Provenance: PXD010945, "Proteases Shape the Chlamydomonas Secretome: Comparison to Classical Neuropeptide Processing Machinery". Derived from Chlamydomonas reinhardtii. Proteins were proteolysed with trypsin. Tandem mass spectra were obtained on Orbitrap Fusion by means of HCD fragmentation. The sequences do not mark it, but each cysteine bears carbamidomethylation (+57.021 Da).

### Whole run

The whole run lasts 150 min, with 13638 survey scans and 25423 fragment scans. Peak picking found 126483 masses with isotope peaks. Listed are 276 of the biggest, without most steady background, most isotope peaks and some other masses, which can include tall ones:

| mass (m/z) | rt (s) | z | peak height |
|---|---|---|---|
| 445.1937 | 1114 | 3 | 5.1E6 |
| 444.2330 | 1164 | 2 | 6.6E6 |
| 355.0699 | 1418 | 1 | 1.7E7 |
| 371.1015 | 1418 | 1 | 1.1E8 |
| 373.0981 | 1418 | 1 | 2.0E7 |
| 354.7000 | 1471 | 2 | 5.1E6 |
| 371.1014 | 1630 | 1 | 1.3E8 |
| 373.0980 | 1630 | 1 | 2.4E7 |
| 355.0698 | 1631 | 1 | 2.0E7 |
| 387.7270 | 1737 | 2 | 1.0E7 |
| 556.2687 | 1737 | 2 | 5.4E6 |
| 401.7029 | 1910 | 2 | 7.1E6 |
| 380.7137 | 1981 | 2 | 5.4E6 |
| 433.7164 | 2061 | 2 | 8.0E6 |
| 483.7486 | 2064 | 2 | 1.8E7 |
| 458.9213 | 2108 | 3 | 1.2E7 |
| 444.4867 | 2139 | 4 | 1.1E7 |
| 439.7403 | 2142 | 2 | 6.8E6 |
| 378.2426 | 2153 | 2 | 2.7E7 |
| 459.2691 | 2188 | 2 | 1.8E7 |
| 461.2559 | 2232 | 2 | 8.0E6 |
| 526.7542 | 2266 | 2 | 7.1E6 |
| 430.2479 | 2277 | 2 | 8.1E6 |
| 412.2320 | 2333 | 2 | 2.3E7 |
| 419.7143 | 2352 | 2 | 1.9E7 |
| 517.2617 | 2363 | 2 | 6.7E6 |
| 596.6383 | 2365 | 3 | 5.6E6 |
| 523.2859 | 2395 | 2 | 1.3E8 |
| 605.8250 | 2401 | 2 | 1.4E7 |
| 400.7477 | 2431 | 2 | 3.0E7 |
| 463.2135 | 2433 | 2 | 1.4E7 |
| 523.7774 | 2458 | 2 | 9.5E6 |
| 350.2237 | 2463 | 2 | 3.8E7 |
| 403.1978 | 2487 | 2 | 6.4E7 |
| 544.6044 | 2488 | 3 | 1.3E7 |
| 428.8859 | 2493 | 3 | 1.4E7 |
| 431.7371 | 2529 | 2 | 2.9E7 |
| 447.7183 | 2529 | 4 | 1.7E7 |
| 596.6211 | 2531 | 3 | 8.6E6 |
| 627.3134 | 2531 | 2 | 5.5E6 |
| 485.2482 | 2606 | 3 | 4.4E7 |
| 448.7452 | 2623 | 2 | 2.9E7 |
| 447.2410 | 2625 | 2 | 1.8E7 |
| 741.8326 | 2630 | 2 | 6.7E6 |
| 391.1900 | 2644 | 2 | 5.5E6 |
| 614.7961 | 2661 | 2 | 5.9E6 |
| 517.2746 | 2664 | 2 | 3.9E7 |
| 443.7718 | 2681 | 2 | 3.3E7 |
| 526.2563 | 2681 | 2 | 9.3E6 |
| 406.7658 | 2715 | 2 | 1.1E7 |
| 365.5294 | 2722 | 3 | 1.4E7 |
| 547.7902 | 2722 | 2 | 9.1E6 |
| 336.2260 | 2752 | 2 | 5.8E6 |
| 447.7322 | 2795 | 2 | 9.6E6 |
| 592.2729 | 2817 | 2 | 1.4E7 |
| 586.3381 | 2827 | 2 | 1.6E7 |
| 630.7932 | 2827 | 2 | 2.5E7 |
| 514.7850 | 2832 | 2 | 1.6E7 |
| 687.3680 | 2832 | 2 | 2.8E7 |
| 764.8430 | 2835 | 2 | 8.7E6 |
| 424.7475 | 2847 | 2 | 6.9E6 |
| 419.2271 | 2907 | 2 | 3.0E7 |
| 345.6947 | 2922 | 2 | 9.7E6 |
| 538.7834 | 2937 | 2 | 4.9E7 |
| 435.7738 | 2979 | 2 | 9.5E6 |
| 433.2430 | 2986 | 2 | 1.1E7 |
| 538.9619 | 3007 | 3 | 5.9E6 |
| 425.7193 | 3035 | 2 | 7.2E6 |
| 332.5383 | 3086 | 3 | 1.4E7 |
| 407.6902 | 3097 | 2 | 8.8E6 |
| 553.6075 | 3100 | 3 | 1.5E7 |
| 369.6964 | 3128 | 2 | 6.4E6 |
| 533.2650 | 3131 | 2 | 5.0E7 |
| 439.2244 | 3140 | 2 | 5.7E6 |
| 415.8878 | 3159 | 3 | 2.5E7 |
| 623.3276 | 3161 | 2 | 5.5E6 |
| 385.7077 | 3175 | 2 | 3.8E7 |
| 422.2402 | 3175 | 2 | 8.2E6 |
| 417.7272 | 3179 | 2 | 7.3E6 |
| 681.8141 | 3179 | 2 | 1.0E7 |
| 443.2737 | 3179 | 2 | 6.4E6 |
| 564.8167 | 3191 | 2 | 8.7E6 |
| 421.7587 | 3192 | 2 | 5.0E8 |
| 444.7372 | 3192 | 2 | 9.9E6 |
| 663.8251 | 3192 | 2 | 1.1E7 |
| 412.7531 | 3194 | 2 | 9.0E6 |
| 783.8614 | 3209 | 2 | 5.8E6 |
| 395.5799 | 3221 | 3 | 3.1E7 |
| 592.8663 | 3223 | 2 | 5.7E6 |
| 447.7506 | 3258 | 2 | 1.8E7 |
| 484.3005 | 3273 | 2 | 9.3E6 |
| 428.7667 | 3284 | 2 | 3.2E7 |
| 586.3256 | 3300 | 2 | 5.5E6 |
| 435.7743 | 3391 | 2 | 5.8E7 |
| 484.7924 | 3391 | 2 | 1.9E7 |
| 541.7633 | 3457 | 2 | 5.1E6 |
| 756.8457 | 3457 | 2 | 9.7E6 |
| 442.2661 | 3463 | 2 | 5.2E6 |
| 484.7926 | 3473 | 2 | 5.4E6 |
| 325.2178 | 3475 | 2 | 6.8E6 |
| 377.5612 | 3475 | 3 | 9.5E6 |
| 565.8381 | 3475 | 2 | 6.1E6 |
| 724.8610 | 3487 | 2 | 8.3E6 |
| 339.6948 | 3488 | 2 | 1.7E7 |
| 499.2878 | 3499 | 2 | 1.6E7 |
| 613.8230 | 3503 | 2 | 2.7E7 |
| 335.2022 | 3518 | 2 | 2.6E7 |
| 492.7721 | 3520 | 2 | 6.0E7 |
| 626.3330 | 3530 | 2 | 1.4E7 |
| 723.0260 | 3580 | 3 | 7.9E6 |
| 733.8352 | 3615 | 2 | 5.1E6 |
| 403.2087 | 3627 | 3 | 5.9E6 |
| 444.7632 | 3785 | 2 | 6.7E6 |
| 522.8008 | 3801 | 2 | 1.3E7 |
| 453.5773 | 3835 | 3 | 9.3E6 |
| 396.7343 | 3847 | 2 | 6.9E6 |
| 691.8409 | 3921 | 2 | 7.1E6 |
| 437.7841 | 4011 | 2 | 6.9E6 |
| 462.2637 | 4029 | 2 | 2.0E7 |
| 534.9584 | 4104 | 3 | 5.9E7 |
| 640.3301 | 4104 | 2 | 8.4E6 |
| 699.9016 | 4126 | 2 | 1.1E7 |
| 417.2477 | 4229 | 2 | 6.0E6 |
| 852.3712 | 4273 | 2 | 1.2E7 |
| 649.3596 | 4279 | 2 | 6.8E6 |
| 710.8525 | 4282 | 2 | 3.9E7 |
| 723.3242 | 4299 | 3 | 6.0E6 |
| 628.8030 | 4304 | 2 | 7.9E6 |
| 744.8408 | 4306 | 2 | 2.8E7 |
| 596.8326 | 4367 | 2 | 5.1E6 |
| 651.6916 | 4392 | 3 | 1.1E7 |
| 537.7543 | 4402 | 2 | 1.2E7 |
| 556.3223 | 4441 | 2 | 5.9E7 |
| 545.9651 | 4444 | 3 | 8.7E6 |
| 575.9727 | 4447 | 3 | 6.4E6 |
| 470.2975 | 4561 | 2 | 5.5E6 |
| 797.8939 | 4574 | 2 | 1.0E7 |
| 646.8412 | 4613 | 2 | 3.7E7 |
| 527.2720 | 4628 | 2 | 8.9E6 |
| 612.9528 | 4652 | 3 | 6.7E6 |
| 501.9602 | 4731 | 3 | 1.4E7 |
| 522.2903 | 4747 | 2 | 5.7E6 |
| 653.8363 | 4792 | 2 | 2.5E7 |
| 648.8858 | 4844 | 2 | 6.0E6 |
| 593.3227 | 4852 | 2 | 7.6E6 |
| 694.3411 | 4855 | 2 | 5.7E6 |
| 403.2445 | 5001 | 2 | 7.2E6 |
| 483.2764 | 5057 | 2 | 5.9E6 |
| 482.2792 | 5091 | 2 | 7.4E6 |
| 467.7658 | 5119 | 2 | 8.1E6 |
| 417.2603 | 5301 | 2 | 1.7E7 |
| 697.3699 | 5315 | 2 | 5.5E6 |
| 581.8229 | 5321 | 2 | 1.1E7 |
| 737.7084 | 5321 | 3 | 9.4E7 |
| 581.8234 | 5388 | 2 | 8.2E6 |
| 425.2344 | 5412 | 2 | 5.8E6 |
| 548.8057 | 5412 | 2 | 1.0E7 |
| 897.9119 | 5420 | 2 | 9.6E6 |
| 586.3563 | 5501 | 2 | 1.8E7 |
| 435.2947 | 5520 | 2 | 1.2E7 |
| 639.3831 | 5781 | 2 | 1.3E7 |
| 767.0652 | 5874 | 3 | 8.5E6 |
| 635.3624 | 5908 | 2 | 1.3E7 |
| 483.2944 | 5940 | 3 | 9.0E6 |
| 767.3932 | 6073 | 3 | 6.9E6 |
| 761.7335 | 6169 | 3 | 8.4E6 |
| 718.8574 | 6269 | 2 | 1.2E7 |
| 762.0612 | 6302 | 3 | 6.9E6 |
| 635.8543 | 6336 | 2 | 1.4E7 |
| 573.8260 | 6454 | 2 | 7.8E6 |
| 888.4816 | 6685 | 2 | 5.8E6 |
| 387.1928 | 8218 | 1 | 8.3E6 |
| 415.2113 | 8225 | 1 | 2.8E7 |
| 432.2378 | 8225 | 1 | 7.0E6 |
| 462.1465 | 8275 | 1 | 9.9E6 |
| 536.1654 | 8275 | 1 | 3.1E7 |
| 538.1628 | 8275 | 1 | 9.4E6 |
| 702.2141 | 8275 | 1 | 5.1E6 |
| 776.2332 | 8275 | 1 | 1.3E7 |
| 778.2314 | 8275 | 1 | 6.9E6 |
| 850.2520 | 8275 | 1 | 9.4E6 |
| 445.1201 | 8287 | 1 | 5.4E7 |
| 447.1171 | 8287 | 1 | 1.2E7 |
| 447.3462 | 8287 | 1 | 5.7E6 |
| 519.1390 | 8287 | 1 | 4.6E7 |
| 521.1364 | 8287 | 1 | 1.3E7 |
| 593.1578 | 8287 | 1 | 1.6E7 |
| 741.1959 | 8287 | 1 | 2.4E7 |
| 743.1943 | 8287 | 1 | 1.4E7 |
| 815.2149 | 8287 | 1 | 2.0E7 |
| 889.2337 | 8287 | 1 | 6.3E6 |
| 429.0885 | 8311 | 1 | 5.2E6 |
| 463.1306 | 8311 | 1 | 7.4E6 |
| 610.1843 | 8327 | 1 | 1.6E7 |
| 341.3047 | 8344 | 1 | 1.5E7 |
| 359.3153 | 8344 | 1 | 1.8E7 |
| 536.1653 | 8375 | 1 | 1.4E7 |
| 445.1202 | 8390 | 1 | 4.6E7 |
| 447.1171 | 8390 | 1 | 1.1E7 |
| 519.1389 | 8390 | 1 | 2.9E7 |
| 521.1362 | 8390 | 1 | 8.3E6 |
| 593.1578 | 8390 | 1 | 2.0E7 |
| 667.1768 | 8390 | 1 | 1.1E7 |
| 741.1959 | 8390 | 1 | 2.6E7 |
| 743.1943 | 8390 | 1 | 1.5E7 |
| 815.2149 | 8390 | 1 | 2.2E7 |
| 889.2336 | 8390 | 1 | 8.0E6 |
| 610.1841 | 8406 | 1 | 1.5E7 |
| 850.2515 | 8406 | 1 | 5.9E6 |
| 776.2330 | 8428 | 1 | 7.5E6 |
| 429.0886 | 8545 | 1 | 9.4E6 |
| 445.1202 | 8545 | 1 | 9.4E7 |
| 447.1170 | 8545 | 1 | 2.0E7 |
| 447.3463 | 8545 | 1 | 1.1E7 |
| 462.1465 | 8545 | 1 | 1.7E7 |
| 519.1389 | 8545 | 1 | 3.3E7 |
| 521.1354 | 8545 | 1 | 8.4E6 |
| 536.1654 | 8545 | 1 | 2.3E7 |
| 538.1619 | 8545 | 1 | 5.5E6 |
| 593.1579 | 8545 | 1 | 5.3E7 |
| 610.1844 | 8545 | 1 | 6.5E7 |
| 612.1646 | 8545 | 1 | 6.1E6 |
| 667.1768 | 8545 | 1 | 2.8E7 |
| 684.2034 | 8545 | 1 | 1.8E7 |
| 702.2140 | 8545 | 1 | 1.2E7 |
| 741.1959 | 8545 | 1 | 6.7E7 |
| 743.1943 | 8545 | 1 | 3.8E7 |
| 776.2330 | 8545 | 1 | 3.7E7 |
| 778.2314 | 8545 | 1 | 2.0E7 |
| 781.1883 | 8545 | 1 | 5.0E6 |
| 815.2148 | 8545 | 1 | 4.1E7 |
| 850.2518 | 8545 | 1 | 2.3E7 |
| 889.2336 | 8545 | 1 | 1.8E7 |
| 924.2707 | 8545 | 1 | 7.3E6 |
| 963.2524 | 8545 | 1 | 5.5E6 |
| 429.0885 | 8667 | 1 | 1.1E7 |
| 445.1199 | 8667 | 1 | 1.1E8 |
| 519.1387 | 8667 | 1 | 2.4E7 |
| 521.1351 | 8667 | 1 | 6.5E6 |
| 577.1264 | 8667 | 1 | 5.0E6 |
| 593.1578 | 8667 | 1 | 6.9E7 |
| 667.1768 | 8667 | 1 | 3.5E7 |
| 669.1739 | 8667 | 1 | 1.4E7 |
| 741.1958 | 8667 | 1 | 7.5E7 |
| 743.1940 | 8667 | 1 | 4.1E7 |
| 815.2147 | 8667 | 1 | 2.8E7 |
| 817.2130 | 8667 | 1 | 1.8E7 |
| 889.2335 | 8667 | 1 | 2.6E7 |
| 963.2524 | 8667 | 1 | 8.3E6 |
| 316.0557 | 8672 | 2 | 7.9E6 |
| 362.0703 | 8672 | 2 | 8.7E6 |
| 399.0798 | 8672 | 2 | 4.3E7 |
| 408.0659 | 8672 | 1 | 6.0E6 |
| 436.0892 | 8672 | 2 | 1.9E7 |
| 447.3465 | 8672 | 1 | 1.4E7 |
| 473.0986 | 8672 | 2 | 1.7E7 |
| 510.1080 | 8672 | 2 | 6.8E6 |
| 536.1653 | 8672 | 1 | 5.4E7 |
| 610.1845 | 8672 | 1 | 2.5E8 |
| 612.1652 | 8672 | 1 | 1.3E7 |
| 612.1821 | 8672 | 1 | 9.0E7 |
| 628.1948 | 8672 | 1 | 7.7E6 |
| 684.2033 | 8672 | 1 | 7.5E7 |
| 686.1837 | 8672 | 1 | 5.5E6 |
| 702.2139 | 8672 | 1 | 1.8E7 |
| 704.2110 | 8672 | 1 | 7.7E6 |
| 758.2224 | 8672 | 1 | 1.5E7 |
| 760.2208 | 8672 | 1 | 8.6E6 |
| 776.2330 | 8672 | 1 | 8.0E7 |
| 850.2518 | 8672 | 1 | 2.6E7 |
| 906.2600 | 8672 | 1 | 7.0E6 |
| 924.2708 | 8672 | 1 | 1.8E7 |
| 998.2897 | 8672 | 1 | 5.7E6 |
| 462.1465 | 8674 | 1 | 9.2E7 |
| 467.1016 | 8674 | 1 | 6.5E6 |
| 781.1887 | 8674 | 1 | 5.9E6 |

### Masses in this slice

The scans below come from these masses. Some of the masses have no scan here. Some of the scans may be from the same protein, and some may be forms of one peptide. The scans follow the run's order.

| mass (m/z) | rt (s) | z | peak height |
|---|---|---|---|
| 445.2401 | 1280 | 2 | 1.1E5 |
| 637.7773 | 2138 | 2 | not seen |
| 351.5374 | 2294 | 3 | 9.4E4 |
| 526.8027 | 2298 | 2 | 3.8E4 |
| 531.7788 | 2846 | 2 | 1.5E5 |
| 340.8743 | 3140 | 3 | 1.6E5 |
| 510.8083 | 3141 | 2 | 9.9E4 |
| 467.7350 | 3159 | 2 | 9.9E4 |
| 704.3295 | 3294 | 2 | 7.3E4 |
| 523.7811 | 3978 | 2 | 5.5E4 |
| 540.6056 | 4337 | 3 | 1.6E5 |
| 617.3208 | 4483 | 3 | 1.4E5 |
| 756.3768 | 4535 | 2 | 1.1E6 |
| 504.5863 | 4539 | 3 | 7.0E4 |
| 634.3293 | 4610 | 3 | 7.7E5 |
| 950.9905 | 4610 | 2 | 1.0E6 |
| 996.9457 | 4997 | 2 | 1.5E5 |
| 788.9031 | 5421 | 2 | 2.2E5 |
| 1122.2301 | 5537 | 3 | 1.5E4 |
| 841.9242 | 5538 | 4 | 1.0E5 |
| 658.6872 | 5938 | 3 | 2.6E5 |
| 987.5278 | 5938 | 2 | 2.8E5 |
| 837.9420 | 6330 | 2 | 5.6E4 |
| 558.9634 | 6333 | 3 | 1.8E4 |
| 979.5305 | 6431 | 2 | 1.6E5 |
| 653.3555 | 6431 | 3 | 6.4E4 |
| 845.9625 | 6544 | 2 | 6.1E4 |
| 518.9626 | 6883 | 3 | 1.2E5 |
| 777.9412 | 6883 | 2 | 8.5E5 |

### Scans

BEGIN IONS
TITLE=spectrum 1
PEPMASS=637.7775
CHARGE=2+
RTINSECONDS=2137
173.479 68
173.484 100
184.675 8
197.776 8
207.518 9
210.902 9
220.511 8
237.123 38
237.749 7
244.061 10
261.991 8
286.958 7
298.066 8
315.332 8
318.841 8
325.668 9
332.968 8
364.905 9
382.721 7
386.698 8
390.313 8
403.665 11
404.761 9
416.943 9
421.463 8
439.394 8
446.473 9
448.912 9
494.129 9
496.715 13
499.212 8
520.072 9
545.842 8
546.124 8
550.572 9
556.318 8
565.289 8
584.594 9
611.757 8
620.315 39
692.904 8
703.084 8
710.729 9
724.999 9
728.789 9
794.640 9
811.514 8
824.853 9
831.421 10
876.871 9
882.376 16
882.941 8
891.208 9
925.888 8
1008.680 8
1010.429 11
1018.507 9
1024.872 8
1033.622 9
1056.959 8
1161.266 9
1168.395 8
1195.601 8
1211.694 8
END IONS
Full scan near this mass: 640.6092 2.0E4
Proposed peptide: TYQM[Oxidation]DPANYR [very likely]
What each peak is: a2 at 237.12, y8-H2O++ at 496.72, y5 at 620.32, y7 at 882.38, y8 at 1010.43

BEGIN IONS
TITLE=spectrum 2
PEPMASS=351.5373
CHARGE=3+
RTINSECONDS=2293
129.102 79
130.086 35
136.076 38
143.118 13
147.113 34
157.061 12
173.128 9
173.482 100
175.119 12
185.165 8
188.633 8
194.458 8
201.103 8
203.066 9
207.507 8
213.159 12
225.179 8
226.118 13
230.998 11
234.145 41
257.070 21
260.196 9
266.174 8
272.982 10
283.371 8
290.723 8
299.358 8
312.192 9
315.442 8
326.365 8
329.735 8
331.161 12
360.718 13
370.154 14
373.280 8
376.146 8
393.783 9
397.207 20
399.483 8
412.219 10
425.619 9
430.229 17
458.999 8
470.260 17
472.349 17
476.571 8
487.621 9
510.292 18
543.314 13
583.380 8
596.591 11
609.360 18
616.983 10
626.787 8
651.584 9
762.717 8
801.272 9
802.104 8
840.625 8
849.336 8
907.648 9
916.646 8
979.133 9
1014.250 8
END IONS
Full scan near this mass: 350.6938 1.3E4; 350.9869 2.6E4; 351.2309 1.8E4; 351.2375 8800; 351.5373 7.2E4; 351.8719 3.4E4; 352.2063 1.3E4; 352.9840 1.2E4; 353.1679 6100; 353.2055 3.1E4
Proposed peptide: LSDKVIYSK [near certain]
What each peak is: y1-H2O at 129.10, y1-NH3 at 130.09, immonium Y at 136.08, y1 at 147.11, a2 at 173.13, y2 at 234.15, int(SDK) at 331.16, y6-NH3++ at 360.72, y3 at 397.21, int(SDKV) at 430.23, y8++ at 470.26, y4 at 510.29, b5 at 543.31, y5 at 609.36

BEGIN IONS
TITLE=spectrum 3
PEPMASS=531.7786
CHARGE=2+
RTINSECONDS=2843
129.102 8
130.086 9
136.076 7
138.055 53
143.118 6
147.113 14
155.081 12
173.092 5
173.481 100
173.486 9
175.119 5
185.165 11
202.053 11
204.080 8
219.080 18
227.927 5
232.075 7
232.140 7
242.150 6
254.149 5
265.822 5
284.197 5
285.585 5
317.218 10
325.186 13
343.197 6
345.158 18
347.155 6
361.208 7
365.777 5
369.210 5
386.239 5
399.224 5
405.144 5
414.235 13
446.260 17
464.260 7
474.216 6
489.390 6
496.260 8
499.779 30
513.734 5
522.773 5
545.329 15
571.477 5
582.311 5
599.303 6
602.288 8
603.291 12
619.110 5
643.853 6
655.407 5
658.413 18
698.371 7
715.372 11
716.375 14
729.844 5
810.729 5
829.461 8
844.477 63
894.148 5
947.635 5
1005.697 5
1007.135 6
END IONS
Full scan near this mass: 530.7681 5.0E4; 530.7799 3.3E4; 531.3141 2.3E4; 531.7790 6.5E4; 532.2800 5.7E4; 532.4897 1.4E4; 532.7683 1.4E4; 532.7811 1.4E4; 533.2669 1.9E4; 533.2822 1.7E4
Proposed peptide: AM[Oxidation]GELVEAVK [near certain]
What each peak is: y1-H2O at 129.10, y1-NH3 at 130.09, y1 at 147.11, b2-CH4SO at 155.08, b2 at 219.08, y3 at 317.22, int(GELV) at 399.22, b4 at 405.14, y4 at 446.26, y9-CH4SO++ at 464.26, y9++ at 496.26, prec-CH4SO++ at 499.78, prec-H2O++ at 522.77, y5 at 545.33, y6 at 658.41, y8 at 844.48

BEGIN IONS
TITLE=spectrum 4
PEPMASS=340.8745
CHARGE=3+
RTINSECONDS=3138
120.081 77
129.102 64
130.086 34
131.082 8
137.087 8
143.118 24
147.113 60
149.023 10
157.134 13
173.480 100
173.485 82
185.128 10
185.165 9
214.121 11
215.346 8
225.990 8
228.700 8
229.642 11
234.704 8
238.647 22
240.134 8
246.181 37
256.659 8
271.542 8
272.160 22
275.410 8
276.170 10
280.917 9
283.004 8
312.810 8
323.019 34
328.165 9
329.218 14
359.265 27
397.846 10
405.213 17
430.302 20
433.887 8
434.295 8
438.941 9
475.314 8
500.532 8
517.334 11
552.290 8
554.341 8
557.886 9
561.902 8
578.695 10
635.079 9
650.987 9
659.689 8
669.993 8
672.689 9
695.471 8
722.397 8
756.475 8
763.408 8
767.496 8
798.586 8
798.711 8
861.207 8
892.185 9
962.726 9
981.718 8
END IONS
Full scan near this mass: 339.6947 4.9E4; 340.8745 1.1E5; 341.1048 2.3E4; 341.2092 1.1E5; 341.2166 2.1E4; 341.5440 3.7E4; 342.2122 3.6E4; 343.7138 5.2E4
Proposed peptide: FKEVSALVK [near certain]
What each peak is: immonium F at 120.08, y1-H2O at 129.10, y1-NH3 at 130.09, y1 at 147.11, y2 at 246.18, int(SAL) at 272.16, b2 at 276.17, y3 at 359.27, b3 at 405.21, y4 at 430.30, y5 at 517.33

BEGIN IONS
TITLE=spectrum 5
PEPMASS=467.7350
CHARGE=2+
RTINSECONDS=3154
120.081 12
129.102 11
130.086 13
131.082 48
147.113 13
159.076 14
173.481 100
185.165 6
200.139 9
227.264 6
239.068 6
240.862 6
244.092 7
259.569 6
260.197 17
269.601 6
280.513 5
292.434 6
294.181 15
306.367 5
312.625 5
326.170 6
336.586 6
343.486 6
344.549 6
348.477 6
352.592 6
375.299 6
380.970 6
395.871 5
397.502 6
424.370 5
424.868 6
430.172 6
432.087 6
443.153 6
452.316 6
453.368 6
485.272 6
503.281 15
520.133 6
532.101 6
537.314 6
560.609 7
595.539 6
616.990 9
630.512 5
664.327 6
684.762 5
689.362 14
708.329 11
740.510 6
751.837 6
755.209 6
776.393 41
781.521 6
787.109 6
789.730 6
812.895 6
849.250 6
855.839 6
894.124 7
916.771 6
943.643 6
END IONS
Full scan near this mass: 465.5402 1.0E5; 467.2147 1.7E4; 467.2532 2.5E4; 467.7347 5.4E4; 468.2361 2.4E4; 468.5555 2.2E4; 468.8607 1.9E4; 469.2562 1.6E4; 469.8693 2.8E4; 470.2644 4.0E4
Proposed peptide: SASWQDLK [near certain]
What each peak is: y1-H2O at 129.10, y1-NH3 at 130.09, a2 at 131.08, y1 at 147.11, b2 at 159.08, y2 at 260.20, int(WQD) at 430.17, y4-H2O at 485.27, y4 at 503.28, y5 at 689.36, y6 at 776.39

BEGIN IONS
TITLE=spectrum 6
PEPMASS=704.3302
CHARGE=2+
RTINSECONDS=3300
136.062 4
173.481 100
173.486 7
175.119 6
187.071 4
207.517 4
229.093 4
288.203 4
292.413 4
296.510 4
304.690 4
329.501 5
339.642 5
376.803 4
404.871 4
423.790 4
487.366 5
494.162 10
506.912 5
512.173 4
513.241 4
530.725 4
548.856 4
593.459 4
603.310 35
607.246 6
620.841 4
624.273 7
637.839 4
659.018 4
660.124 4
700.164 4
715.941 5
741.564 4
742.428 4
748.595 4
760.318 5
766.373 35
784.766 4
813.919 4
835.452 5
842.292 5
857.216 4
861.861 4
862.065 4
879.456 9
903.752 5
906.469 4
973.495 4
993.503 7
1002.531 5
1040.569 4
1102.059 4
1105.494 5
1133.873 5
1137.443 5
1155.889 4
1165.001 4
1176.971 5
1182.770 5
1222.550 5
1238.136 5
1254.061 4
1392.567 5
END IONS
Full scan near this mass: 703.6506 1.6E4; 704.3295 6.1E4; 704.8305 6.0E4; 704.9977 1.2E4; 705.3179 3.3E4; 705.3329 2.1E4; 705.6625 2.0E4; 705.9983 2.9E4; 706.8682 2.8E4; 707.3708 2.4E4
Proposed peptide: EGGGNNLYGEELR [near certain]
What each peak is: y1 at 175.12, b2 at 187.07, int(GGN) at 229.09, y2 at 288.20, b6-NH3 at 512.17, y5 at 603.31, b7-H2O at 624.27, y6 at 766.37, y7 at 879.46, y8 at 993.50

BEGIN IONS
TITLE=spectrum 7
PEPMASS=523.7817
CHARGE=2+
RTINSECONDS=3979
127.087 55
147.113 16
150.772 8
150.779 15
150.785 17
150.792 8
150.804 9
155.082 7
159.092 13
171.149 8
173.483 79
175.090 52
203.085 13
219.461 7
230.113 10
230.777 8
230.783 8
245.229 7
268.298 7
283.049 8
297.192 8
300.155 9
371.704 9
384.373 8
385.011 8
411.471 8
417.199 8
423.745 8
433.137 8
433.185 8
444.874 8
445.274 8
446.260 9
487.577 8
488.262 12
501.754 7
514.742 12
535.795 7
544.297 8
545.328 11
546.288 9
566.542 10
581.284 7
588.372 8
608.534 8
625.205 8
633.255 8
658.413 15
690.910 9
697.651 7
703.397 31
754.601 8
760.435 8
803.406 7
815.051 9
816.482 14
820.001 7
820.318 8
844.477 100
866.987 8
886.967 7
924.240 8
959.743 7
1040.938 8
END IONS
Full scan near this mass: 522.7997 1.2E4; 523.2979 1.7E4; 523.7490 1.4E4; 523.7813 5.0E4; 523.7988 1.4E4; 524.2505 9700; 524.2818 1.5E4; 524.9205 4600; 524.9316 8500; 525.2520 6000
Against scan 3, the neutral mass is about 15.99 Da lighter. Shared peaks include scan 3's y1, y4, y5, y6 and y8. Shifted by that mass, divided by the ion's charge: that scan's b2 to 203.09, y9++ to 488.26.
Proposed peptide: AMGELVEAVK [near certain]
What each peak is: y1 at 147.11, a2 at 175.09, b2 at 203.09, int(GEL) at 300.16, y4 at 446.26, y9++ at 488.26, y5 at 545.33, y6 at 658.41, y8 at 844.48

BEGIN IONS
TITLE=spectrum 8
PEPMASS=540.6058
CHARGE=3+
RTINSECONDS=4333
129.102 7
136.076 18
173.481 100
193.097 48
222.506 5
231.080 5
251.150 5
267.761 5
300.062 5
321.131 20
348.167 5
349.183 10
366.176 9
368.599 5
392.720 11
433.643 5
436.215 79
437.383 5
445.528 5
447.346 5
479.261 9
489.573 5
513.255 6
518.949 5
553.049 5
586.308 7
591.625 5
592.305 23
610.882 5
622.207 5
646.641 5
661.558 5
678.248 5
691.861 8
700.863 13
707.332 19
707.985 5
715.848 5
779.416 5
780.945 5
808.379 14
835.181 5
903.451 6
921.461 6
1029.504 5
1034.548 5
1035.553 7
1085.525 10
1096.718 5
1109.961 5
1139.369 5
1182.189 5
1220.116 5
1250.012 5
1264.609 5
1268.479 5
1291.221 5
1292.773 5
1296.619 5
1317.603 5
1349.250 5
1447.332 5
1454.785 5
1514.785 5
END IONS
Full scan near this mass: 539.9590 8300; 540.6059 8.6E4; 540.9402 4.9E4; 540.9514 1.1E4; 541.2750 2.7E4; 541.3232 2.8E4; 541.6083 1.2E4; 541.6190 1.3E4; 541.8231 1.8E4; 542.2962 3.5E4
Proposed peptide: GYEVHLLTDGVSSSR [near certain]
What each peak is: immonium Y at 136.08, a2 at 193.10, int(EVH-H2O) at 348.17, y3 at 349.18, int(EVH) at 366.18, y4 at 436.22, int(EVHL) at 479.26, y11++ at 586.31, y6 at 592.31, y7 at 707.33, y8 at 808.38, y9-H2O at 903.45, y9 at 921.46, y10 at 1034.55, y10 isotope at 1035.55, b10 at 1085.53

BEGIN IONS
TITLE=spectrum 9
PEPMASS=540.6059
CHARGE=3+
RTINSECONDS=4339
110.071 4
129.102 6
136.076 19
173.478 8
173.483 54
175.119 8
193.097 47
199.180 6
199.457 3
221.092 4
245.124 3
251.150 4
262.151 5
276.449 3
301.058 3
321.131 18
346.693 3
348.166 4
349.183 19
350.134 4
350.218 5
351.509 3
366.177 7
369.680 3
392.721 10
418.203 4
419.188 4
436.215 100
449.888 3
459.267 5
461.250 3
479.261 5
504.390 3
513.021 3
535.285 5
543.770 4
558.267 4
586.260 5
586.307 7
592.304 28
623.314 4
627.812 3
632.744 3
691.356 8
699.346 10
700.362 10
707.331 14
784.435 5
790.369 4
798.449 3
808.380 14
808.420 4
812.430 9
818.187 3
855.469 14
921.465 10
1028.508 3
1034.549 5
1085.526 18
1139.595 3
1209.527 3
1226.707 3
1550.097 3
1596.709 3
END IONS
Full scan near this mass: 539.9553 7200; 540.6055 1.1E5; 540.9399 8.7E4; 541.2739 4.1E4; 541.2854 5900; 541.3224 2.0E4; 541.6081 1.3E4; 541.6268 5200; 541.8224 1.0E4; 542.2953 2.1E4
Same precursor as scan 8 and at about the same time. The peaks in common include that scan's y3, y4, y6, y7, y8, y9, y10 and y11++.
Proposed peptide: GYEVHLLTDGVSSSR [near certain]
What each peak is: immonium H at 110.07, immonium Y at 136.08, y1 at 175.12, a2 at 193.10, b2 at 221.09, y2-NH3 at 245.12, int(HL) at 251.15, y2 at 262.15, int(EVH-H2O) at 348.17, y3 at 349.18, b3 at 350.13, int(VHL) at 350.22, int(EVH) at 366.18, y4-H2O at 418.20, y4-NH3 at 419.19, y4 at 436.22, int(EVHL) at 479.26, y5 at 535.29, a5 at 558.27, b5 at 586.26, y11++ at 586.31, y6 at 592.30, y13-H2O++ at 691.36, b6 at 699.35, y13++ at 700.36, y7 at 707.33, a7 at 784.44, y8-H2O at 790.37, y8 at 808.38, b7 at 812.43, y9 at 921.47, b9 at 1028.51, y10 at 1034.55, b10 at 1085.53

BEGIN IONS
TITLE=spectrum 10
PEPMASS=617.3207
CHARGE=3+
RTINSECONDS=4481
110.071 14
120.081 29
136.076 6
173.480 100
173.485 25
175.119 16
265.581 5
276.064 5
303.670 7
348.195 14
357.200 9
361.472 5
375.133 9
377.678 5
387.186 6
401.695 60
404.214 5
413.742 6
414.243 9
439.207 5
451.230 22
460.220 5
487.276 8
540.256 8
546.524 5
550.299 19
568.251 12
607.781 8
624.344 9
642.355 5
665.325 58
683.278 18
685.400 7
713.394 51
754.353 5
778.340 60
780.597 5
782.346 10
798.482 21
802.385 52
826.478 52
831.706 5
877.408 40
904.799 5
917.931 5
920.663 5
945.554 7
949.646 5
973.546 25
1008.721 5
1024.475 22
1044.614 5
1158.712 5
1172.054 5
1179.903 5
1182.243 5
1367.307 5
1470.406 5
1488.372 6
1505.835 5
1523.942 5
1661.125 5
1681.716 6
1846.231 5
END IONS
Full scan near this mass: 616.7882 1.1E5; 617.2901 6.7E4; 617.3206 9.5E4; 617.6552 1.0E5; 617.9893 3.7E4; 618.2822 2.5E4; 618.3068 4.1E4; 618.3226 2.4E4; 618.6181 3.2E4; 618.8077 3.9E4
Proposed peptide: LRPSTSALFVCDVQEK [very likely]
What each peak is: immonium F at 120.08, b3-H2O++ at 175.12, int(CD) at 276.06, b7-H2O++ at 348.20, b7++ at 357.20, int(VCD) at 375.13, y3-NH3 at 387.19, y3 at 404.21, b8++ at 413.74, y7++ at 439.21, b9++ at 487.28, b6-H2O at 624.34, b6 at 642.36, a7 at 685.40, b7 at 713.39, y6 at 778.34, a8 at 798.48, b8 at 826.48, y7 at 877.41, a9 at 945.55, b9 at 973.55, y8 at 1024.48

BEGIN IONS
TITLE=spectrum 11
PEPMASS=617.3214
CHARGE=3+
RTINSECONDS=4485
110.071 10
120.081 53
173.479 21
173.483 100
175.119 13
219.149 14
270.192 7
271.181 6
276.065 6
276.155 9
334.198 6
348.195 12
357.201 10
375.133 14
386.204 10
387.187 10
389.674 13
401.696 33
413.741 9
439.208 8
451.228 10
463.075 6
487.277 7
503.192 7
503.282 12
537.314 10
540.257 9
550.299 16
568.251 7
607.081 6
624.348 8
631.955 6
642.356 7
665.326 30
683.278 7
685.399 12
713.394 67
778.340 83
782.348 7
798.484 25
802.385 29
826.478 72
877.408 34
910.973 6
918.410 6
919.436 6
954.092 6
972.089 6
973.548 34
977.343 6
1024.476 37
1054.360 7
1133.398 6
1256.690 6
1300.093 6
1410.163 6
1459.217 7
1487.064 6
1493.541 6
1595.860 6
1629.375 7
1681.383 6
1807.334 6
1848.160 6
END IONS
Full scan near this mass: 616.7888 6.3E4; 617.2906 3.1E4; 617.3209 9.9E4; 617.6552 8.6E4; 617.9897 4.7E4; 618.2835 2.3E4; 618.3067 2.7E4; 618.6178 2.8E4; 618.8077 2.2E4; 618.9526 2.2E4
The same precursor as scan 10 and at about the same time. Recurring here: that scan's b8, b8++, b9, b9++, y6, y7, y7++ and y8.
Proposed peptide: LRPSTSALFVCDVQEK [near certain]
What each peak is: immonium F at 120.08, b3-H2O++ at 175.12, b2 at 270.19, int(CD) at 276.07, y2 at 276.16, b7-H2O++ at 348.20, b7++ at 357.20, int(VCD) at 375.13, y3-H2O at 386.20, y3-NH3 at 387.19, y6++ at 389.67, b8++ at 413.74, y7++ at 439.21, b9++ at 487.28, int(CDVQ) at 503.19, y4 at 503.28, b5-H2O at 537.31, b6-H2O at 624.35, b6 at 642.36, a7 at 685.40, b7 at 713.39, y6 at 778.34, a8 at 798.48, b8 at 826.48, y7 at 877.41, b9 at 973.55, y8 at 1024.48

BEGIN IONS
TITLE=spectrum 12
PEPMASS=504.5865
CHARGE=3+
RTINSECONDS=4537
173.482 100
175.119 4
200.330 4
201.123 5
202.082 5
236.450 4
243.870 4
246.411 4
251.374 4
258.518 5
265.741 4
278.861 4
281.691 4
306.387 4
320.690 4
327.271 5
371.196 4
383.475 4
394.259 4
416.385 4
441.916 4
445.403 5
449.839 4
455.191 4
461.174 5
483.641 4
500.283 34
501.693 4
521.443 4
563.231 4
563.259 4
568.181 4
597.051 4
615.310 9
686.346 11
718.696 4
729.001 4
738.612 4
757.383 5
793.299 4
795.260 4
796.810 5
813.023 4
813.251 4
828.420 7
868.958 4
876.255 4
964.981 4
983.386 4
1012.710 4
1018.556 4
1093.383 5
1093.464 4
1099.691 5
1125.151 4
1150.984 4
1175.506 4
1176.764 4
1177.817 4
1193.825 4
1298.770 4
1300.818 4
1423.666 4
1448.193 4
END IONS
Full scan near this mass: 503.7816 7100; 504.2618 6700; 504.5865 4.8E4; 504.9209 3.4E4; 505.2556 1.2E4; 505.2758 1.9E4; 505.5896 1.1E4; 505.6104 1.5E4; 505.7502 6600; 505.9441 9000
Proposed peptide: NSNSPLAAAADPLDR [near certain]
What each peak is: y1 at 175.12, b2 at 202.08, y4 at 500.28, y5 at 615.31, y6 at 686.35, y7 at 757.38, y8 at 828.42

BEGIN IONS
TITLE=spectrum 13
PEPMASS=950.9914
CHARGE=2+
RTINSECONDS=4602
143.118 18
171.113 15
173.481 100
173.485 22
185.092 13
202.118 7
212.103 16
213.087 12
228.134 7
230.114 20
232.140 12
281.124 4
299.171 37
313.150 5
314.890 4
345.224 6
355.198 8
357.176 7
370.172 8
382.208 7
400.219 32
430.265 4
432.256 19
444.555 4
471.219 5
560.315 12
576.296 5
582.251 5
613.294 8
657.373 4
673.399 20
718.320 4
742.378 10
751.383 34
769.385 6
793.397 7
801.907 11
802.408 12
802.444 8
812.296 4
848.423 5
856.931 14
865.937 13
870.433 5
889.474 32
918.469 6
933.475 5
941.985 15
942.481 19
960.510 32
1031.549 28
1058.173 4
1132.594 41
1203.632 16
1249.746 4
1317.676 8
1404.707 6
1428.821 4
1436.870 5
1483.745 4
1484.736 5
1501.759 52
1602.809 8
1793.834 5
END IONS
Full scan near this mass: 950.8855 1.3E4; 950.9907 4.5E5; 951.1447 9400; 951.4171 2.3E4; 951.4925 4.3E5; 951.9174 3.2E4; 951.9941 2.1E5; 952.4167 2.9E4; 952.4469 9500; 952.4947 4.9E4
Proposed peptide: AVQTPSNATAASELQSLGR [near certain]
What each peak is: a2 at 143.12, b2 at 171.11, int(PS) at 185.09, int(QT-CO) at 202.12, int(QT-H2O) at 212.10, int(VQ) at 228.13, int(QT) at 230.11, y2 at 232.14, b3 at 299.17, y3 at 345.22, int(PSNA) at 370.17, b4-H2O at 382.21, b4 at 400.22, y4 at 432.26, int(PSNAT) at 471.22, y5 at 560.32, y6 at 673.40, y15-H2O++ at 742.38, y15++ at 751.38, b8 at 769.39, y16-NH3++ at 793.40, y16++ at 801.91, y16++ isotope at 802.41, y7 at 802.44, y17-H2O++ at 856.93, y17++ at 865.94, b9 at 870.43, y8 at 889.47, prec-H2O++ at 941.99, prec-NH3++ at 942.48, y9 at 960.51, y10 at 1031.55, y11 at 1132.59, y12 at 1203.63, y13 at 1317.68, y14 at 1404.71, y15-H2O at 1483.75, y15-NH3 at 1484.74, y15 at 1501.76, y16 at 1602.81

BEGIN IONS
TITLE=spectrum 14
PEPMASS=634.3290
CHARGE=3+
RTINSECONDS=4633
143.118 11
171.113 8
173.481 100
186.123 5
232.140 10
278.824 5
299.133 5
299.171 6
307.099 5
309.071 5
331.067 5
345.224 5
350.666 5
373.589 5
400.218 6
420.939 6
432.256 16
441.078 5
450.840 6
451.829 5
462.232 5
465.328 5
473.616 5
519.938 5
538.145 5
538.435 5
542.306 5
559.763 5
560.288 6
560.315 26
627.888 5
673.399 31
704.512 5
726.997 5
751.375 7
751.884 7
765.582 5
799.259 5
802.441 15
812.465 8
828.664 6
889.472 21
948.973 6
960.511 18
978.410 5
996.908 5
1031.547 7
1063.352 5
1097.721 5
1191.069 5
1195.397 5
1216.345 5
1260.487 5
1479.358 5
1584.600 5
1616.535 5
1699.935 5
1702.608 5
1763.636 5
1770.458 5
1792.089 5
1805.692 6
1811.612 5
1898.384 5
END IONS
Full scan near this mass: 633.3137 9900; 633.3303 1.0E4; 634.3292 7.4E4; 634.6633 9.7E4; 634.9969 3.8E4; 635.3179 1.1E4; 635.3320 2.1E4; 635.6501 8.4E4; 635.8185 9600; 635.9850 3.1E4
The same neutral mass as scan 13, in a different charge state. Recurring here: scan 13's y4, y5, y6, y7, y8, y9, y10 and y15++.
Proposed peptide: AVQTPSNATAASELQSLGR [near certain]
What each peak is: a2 at 143.12, b2 at 171.11, y2 at 232.14, int(PSN) at 299.13, b3 at 299.17, y3 at 345.22, b4 at 400.22, y4 at 432.26, y5-H2O at 542.31, y5 at 560.32, y6 at 673.40, y15++ at 751.38, y15++ isotope at 751.88, y7 at 802.44, y8 at 889.47, y9 at 960.51, y10 at 1031.55

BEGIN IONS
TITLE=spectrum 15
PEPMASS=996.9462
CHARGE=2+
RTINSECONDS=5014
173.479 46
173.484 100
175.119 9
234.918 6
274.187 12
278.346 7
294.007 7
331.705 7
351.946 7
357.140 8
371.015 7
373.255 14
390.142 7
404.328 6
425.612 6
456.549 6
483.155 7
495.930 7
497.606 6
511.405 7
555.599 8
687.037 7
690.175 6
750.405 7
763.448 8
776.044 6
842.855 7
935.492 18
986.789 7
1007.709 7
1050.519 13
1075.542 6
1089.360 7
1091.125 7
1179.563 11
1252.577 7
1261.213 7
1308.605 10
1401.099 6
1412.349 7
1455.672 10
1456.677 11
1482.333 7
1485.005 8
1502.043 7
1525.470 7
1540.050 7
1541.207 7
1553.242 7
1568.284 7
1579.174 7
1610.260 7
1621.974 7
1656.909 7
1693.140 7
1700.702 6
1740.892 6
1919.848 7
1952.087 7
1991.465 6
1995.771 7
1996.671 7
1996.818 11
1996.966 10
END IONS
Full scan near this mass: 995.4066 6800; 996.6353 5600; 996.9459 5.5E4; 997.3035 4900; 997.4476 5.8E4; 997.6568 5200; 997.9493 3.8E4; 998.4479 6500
Proposed peptide: YSGTEFEEDGDNYIVVR [near certain]
What each peak is: y1 at 175.12, y2 at 274.19, y3 at 373.26, y6 at 763.45, y8 at 935.49, y9 at 1050.52, y10 at 1179.56, y11 at 1308.61, y12 at 1455.67, y12 isotope at 1456.68

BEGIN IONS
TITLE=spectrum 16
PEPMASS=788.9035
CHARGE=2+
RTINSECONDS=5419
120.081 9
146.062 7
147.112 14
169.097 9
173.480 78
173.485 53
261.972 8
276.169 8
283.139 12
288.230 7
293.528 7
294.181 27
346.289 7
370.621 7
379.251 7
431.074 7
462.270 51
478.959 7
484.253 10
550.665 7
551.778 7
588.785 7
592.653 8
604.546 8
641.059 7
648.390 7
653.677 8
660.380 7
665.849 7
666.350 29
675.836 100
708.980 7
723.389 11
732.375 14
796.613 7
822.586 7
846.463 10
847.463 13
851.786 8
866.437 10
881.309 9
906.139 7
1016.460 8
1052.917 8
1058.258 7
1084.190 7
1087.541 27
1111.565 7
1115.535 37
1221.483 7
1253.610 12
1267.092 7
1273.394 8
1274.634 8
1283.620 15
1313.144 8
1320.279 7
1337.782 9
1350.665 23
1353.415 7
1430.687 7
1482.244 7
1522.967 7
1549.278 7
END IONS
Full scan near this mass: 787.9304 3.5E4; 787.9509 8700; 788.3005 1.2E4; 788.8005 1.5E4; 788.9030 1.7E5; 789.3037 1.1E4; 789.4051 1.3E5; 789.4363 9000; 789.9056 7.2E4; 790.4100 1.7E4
Proposed peptide: no reliable match

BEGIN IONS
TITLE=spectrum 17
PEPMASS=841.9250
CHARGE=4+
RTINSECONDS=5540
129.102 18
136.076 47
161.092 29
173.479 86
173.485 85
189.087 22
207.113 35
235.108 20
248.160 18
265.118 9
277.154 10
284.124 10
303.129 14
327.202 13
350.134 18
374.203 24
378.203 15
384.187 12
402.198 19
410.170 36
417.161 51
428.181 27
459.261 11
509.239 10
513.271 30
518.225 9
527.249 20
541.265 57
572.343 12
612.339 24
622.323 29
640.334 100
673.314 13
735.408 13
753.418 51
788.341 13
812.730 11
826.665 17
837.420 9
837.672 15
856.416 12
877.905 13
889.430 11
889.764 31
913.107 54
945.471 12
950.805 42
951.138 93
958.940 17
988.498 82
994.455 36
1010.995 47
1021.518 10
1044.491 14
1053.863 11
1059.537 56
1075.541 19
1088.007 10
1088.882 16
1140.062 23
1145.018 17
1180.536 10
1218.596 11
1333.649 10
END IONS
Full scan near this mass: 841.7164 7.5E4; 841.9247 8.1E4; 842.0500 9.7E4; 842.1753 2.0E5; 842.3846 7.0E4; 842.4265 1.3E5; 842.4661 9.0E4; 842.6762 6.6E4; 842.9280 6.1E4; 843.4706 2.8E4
Proposed peptide: TSGGVLLATESAEKPTFGTVVAVGEGREDEETK [very likely]
What each peak is: y1-H2O at 129.10, a2 at 161.09, b2 at 189.09, y2 at 248.16, b4 at 303.13, int(KPT) at 327.20, a5 at 374.20, b5-H2O at 384.19, b5 at 402.20, int(ESAE) at 417.16, y23+++ at 812.73, prec-H2O++++ at 837.42, prec-NH3++++ at 837.67, y25+++ at 889.43, y25+++ isotope at 889.76, y26+++ at 913.11, y27+++ at 950.81, y27+++ isotope at 951.14, y28+++ at 988.50, y19++ at 1011.00, y29+++ at 1021.52, y31+++ at 1059.54, y23++ at 1218.60, y25++ at 1333.65

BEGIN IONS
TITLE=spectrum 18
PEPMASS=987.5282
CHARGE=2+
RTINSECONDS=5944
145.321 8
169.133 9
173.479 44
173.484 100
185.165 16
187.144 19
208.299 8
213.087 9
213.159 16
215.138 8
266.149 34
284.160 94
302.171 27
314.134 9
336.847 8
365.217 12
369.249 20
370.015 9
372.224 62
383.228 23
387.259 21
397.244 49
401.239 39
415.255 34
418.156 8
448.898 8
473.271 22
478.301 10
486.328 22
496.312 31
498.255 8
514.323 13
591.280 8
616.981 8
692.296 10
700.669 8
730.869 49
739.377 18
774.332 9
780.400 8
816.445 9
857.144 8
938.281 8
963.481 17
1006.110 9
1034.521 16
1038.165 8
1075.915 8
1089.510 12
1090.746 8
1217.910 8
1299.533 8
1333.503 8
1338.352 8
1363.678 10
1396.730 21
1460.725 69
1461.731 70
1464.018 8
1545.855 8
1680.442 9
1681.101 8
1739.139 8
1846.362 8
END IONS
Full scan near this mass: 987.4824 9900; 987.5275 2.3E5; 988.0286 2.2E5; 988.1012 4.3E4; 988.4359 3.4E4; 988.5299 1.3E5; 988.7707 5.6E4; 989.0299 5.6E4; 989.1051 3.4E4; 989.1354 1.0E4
Proposed peptide: LSTIVPDTLAM[Oxidation]ETLTPGAK [near certain]
What each peak is: int(IV-CO) at 185.17, int(TI-CO) at 187.14, int(PD) at 213.09, int(IV) at 213.16, int(TI) at 215.14, b3-H2O at 284.16, b3 at 302.17, int(PDT) at 314.13, y4 at 372.22, a4 at 387.26, b4-H2O at 397.24, int(STIV) at 401.24, b4 at 415.26, y5 at 473.27, a5 at 486.33, b5-H2O at 496.31, int(PDTLA) at 498.26, b5 at 514.32, y14++ at 730.87, y15++ at 780.40, y8 at 816.45, y9 at 963.48, y10 at 1034.52, y13 at 1363.68, y14-CH4SO at 1396.73, y14 at 1460.73, y14 isotope at 1461.73

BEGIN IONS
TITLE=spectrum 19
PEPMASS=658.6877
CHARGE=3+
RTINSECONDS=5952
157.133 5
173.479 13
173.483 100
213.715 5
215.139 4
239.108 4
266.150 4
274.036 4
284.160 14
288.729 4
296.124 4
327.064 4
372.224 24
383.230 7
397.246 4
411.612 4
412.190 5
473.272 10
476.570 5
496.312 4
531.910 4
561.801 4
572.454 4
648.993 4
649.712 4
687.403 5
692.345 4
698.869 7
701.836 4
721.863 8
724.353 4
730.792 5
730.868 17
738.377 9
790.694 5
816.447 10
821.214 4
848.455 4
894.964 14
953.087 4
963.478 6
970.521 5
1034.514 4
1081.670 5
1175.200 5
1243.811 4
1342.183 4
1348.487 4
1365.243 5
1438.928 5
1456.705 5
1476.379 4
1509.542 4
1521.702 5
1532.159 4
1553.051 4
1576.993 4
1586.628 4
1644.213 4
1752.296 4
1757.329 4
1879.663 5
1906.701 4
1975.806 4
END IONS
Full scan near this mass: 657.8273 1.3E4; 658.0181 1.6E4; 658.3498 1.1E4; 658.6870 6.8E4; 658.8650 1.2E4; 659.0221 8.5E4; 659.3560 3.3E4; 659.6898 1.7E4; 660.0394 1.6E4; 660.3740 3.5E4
The same neutral mass as scan 18, in a different charge state and at about the same time. Shared peaks include that scan's y4, y5, y8, y9, y10 and y14++.
Proposed peptide: LSTIVPDTLAM[Oxidation]ETLTPGAK [very likely]
What each peak is: b3-H2O at 284.16, y4 at 372.22, b4-H2O at 397.25, y5 at 473.27, b5-H2O at 496.31, y7 at 687.40, y14-CH4SO++ at 698.87, y14-H2O++ at 721.86, y14++ at 730.87, y8 at 816.45, y9 at 963.48, y10-CH4SO at 970.52, y10 at 1034.51

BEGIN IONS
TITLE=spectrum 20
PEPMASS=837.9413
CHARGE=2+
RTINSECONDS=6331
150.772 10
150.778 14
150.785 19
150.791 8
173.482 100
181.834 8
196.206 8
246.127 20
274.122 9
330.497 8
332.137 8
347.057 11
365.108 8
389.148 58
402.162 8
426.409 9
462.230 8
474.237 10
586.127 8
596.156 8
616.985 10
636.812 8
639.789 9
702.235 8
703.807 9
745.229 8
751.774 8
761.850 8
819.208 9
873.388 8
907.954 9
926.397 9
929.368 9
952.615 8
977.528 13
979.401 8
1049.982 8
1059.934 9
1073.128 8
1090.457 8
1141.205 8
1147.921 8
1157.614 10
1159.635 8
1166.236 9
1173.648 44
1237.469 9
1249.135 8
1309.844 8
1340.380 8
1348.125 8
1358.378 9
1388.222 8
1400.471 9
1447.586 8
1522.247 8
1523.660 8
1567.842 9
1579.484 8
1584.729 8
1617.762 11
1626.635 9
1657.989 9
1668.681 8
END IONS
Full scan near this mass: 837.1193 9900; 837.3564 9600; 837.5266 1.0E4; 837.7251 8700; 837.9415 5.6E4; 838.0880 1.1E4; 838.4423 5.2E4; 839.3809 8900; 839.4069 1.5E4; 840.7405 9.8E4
Proposed peptide: CLDIPVLVTEQYPK [very likely]
What each peak is: a2 at 246.13, b2 at 274.12, b3 at 389.15, y8 at 977.53, y10 at 1173.65

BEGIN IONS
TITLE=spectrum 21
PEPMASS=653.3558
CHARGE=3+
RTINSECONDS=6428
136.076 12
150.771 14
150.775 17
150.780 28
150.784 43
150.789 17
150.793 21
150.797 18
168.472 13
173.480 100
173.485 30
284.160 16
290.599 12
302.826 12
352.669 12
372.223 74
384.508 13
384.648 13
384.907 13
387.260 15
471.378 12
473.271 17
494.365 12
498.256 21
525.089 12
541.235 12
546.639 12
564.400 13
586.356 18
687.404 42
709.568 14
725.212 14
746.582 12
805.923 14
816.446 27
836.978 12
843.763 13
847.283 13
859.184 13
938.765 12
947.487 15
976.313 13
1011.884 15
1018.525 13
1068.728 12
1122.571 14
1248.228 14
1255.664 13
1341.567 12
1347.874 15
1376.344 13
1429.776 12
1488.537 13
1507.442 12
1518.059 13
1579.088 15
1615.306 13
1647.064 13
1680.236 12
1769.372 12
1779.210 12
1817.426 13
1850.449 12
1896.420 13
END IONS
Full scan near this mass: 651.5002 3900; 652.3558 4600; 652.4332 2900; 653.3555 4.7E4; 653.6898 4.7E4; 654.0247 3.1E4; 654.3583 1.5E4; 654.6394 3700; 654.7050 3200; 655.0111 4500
Compared with scan 19, this peptide measures about 16.00 Da lighter. The peaks in common include that scan's y4, y5, y7 and y8. Shifted by that mass: scan 19's y9 to 947.49, y10 to 1018.53.
Proposed peptide: LSTIVPDTLAMETLTPGAK [very likely]
What each peak is: b3-H2O at 284.16, y4 at 372.22, y5 at 473.27, y6 at 586.36, y7 at 687.40, y8 at 816.45, y9 at 947.49, y10 at 1018.53

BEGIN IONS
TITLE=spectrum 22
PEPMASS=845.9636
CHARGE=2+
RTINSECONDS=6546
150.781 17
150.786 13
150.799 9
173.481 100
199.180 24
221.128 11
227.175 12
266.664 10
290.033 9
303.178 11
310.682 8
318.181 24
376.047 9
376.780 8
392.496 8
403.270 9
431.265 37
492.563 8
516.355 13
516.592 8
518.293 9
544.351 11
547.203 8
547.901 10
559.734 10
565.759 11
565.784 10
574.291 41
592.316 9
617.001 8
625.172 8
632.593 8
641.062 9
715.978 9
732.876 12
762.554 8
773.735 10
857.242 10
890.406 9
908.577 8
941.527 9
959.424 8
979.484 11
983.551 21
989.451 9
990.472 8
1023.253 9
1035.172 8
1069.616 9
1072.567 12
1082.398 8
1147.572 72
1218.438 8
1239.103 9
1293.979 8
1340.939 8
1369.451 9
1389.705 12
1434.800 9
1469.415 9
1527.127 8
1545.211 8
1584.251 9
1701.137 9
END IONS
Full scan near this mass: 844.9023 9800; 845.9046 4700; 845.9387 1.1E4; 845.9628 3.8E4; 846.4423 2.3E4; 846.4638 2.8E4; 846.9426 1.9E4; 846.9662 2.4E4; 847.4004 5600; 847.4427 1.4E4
Proposed peptide: LIFGLPATW[Dioxidation]AATQAAK [long shot]
What each peak is: a2 at 199.18, b2 at 227.18, int(IFG) at 318.18, a4 at 403.27, b4 at 431.27, a5 at 516.36, y5 at 518.29, b5 at 544.35, y11++ at 574.29, y14++ at 732.88, y9 at 979.48, y11 at 1147.57

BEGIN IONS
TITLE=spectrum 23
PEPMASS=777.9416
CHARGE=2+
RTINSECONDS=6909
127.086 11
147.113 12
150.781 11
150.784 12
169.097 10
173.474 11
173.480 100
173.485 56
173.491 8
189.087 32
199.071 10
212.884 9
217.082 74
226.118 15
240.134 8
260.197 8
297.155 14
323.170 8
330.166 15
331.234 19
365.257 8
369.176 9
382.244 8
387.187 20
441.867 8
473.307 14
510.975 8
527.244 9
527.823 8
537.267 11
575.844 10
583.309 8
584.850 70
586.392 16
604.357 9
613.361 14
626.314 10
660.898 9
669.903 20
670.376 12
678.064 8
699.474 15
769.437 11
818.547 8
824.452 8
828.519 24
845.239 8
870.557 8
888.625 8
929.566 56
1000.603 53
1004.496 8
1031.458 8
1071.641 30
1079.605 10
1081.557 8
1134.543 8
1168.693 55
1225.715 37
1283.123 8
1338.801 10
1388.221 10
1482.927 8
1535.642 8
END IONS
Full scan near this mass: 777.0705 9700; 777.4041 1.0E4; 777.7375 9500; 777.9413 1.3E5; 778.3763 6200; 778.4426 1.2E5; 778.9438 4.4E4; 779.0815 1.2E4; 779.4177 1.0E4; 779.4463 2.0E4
Proposed peptide: SELGPAATELLAAALK [near certain]
What each peak is: y1 at 147.11, int(PA) at 169.10, a2 at 189.09, b2-H2O at 199.07, b2 at 217.08, int(GPA) at 226.12, int(PAA) at 240.13, y2 at 260.20, int(GPAA) at 297.16, b3 at 330.17, y3 at 331.23, b4-H2O at 369.18, b4 at 387.19, y5 at 473.31, b6-H2O at 537.27, y12-H2O++ at 575.84, int(PAATEL) at 583.31, y12++ at 584.85, y6 at 586.39, y13-H2O++ at 604.36, y13++ at 613.36, b7 at 626.31, y14-H2O++ at 660.90, y14++ at 669.90, y7 at 699.47, y8 at 828.52, y9 at 929.57, y10 at 1000.60, y11 at 1071.64, y12 at 1168.69, y13 at 1225.72, y14 at 1338.80

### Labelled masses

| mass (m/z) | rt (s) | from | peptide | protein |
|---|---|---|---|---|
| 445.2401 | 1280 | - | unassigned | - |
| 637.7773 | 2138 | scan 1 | TYQM[Oxidation]DPANYR | HEMB |
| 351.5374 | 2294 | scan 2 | LSDKVIYSK | 20 kDa chaperonin, chloroplastic (A0A2K3DG79) |
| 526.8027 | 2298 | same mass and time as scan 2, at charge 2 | LSDKVIYSK | 20 kDa chaperonin, chloroplastic (A0A2K3DG79) |
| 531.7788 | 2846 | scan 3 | AM[Oxidation]GELVEAVK | DUF1499 domain-containing protein (A8JC47) |
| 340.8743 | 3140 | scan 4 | FKEVSALVK | Isochorismatase-like domain-containing protein (A0A2K3DF63) |
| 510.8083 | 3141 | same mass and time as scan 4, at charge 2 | FKEVSALVK | Isochorismatase-like domain-containing protein (A0A2K3DF63) |
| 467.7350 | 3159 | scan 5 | SASWQDLK | RRM domain-containing protein (A8J8W6) |
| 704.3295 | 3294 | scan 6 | EGGGNNLYGEELR | Glutathione synthetase (A0A2K3CPI0) |
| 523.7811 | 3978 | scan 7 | AMGELVEAVK | DUF1499 domain-containing protein (A8JC47) |
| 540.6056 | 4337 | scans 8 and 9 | GYEVHLLTDGVSSSR | Isochorismatase-like domain-containing protein (A0A2K3DF63) |
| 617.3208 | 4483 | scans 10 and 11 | LRPSTSALFVCDVQEK | Isochorismatase-like domain-containing protein (A0A2K3DF63) |
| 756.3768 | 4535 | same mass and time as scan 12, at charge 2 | NSNSPLAAAADPLDR | Uncharacterized protein (A8IUU3) |
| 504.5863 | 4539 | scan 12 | NSNSPLAAAADPLDR | Uncharacterized protein (A8IUU3) |
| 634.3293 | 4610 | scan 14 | AVQTPSNATAASELQSLGR | Uncharacterized protein (A8IUU3) |
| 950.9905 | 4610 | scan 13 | AVQTPSNATAASELQSLGR | Uncharacterized protein (A8IUU3) |
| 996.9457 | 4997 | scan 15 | YSGTEFEEDGDNYIVVR | 20 kDa chaperonin, chloroplastic (A0A2K3DG79) |
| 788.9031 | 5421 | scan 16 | unassigned | - |
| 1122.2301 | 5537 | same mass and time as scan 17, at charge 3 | TSGGVLLATESAEKPTFGTVVAVGEGREDEETK | 20 kDa chaperonin, chloroplastic (A0A2K3DG79) |
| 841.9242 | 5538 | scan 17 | TSGGVLLATESAEKPTFGTVVAVGEGREDEETK | 20 kDa chaperonin, chloroplastic (A0A2K3DG79) |
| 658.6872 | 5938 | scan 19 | LSTIVPDTLAM[Oxidation]ETLTPGAK | Uncharacterized protein (A8IUU3) |
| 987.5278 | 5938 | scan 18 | LSTIVPDTLAM[Oxidation]ETLTPGAK | Uncharacterized protein (A8IUU3) |
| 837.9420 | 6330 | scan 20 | CLDIPVLVTEQYPK | Isochorismatase-like domain-containing protein (A0A2K3DF63) |
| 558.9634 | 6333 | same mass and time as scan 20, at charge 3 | CLDIPVLVTEQYPK | Isochorismatase-like domain-containing protein (A0A2K3DF63) |
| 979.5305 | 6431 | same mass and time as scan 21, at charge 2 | LSTIVPDTLAMETLTPGAK | Uncharacterized protein (A8IUU3) |
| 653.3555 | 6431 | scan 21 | LSTIVPDTLAMETLTPGAK | Uncharacterized protein (A8IUU3) |
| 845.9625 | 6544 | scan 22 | LIFGLPATW[Dioxidation]AATQAAK (only a guess) | Uncharacterized protein (A8IUU3), if the peptide is right |
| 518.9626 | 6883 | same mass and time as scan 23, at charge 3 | SELGPAATELLAAALK | Uncharacterized protein (A8IUU3) |
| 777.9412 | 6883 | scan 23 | SELGPAATELLAAALK | Uncharacterized protein (A8IUU3) |

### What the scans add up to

- Scans 2, 15 and 17: 3 peptides of 20 kDa chaperonin, chloroplastic (CHLRE_08g358562v5, A0A2K3DG79). These scans cover residues 81-89, 141-173 and 191-207 of its 216 residues.
- Scans 4, 8, 9, 10, 11 and 20: 4 peptides of Isochorismatase-like domain-containing protein (CHLRE_09g403034v5, A0A2K3DF63). These scans cover residues 9-24, 48-61, 129-143 and 180-188 of its 202 residues.
- Scans 12, 13, 14, 18, 19, 21 and 23: 4 peptides of Uncharacterized protein (CHLRE_14g630847v5, A8IUU3). These scans cover residues 39-76, 114-128 and 363-378 of its 399 residues. Scan 22 may belong here too.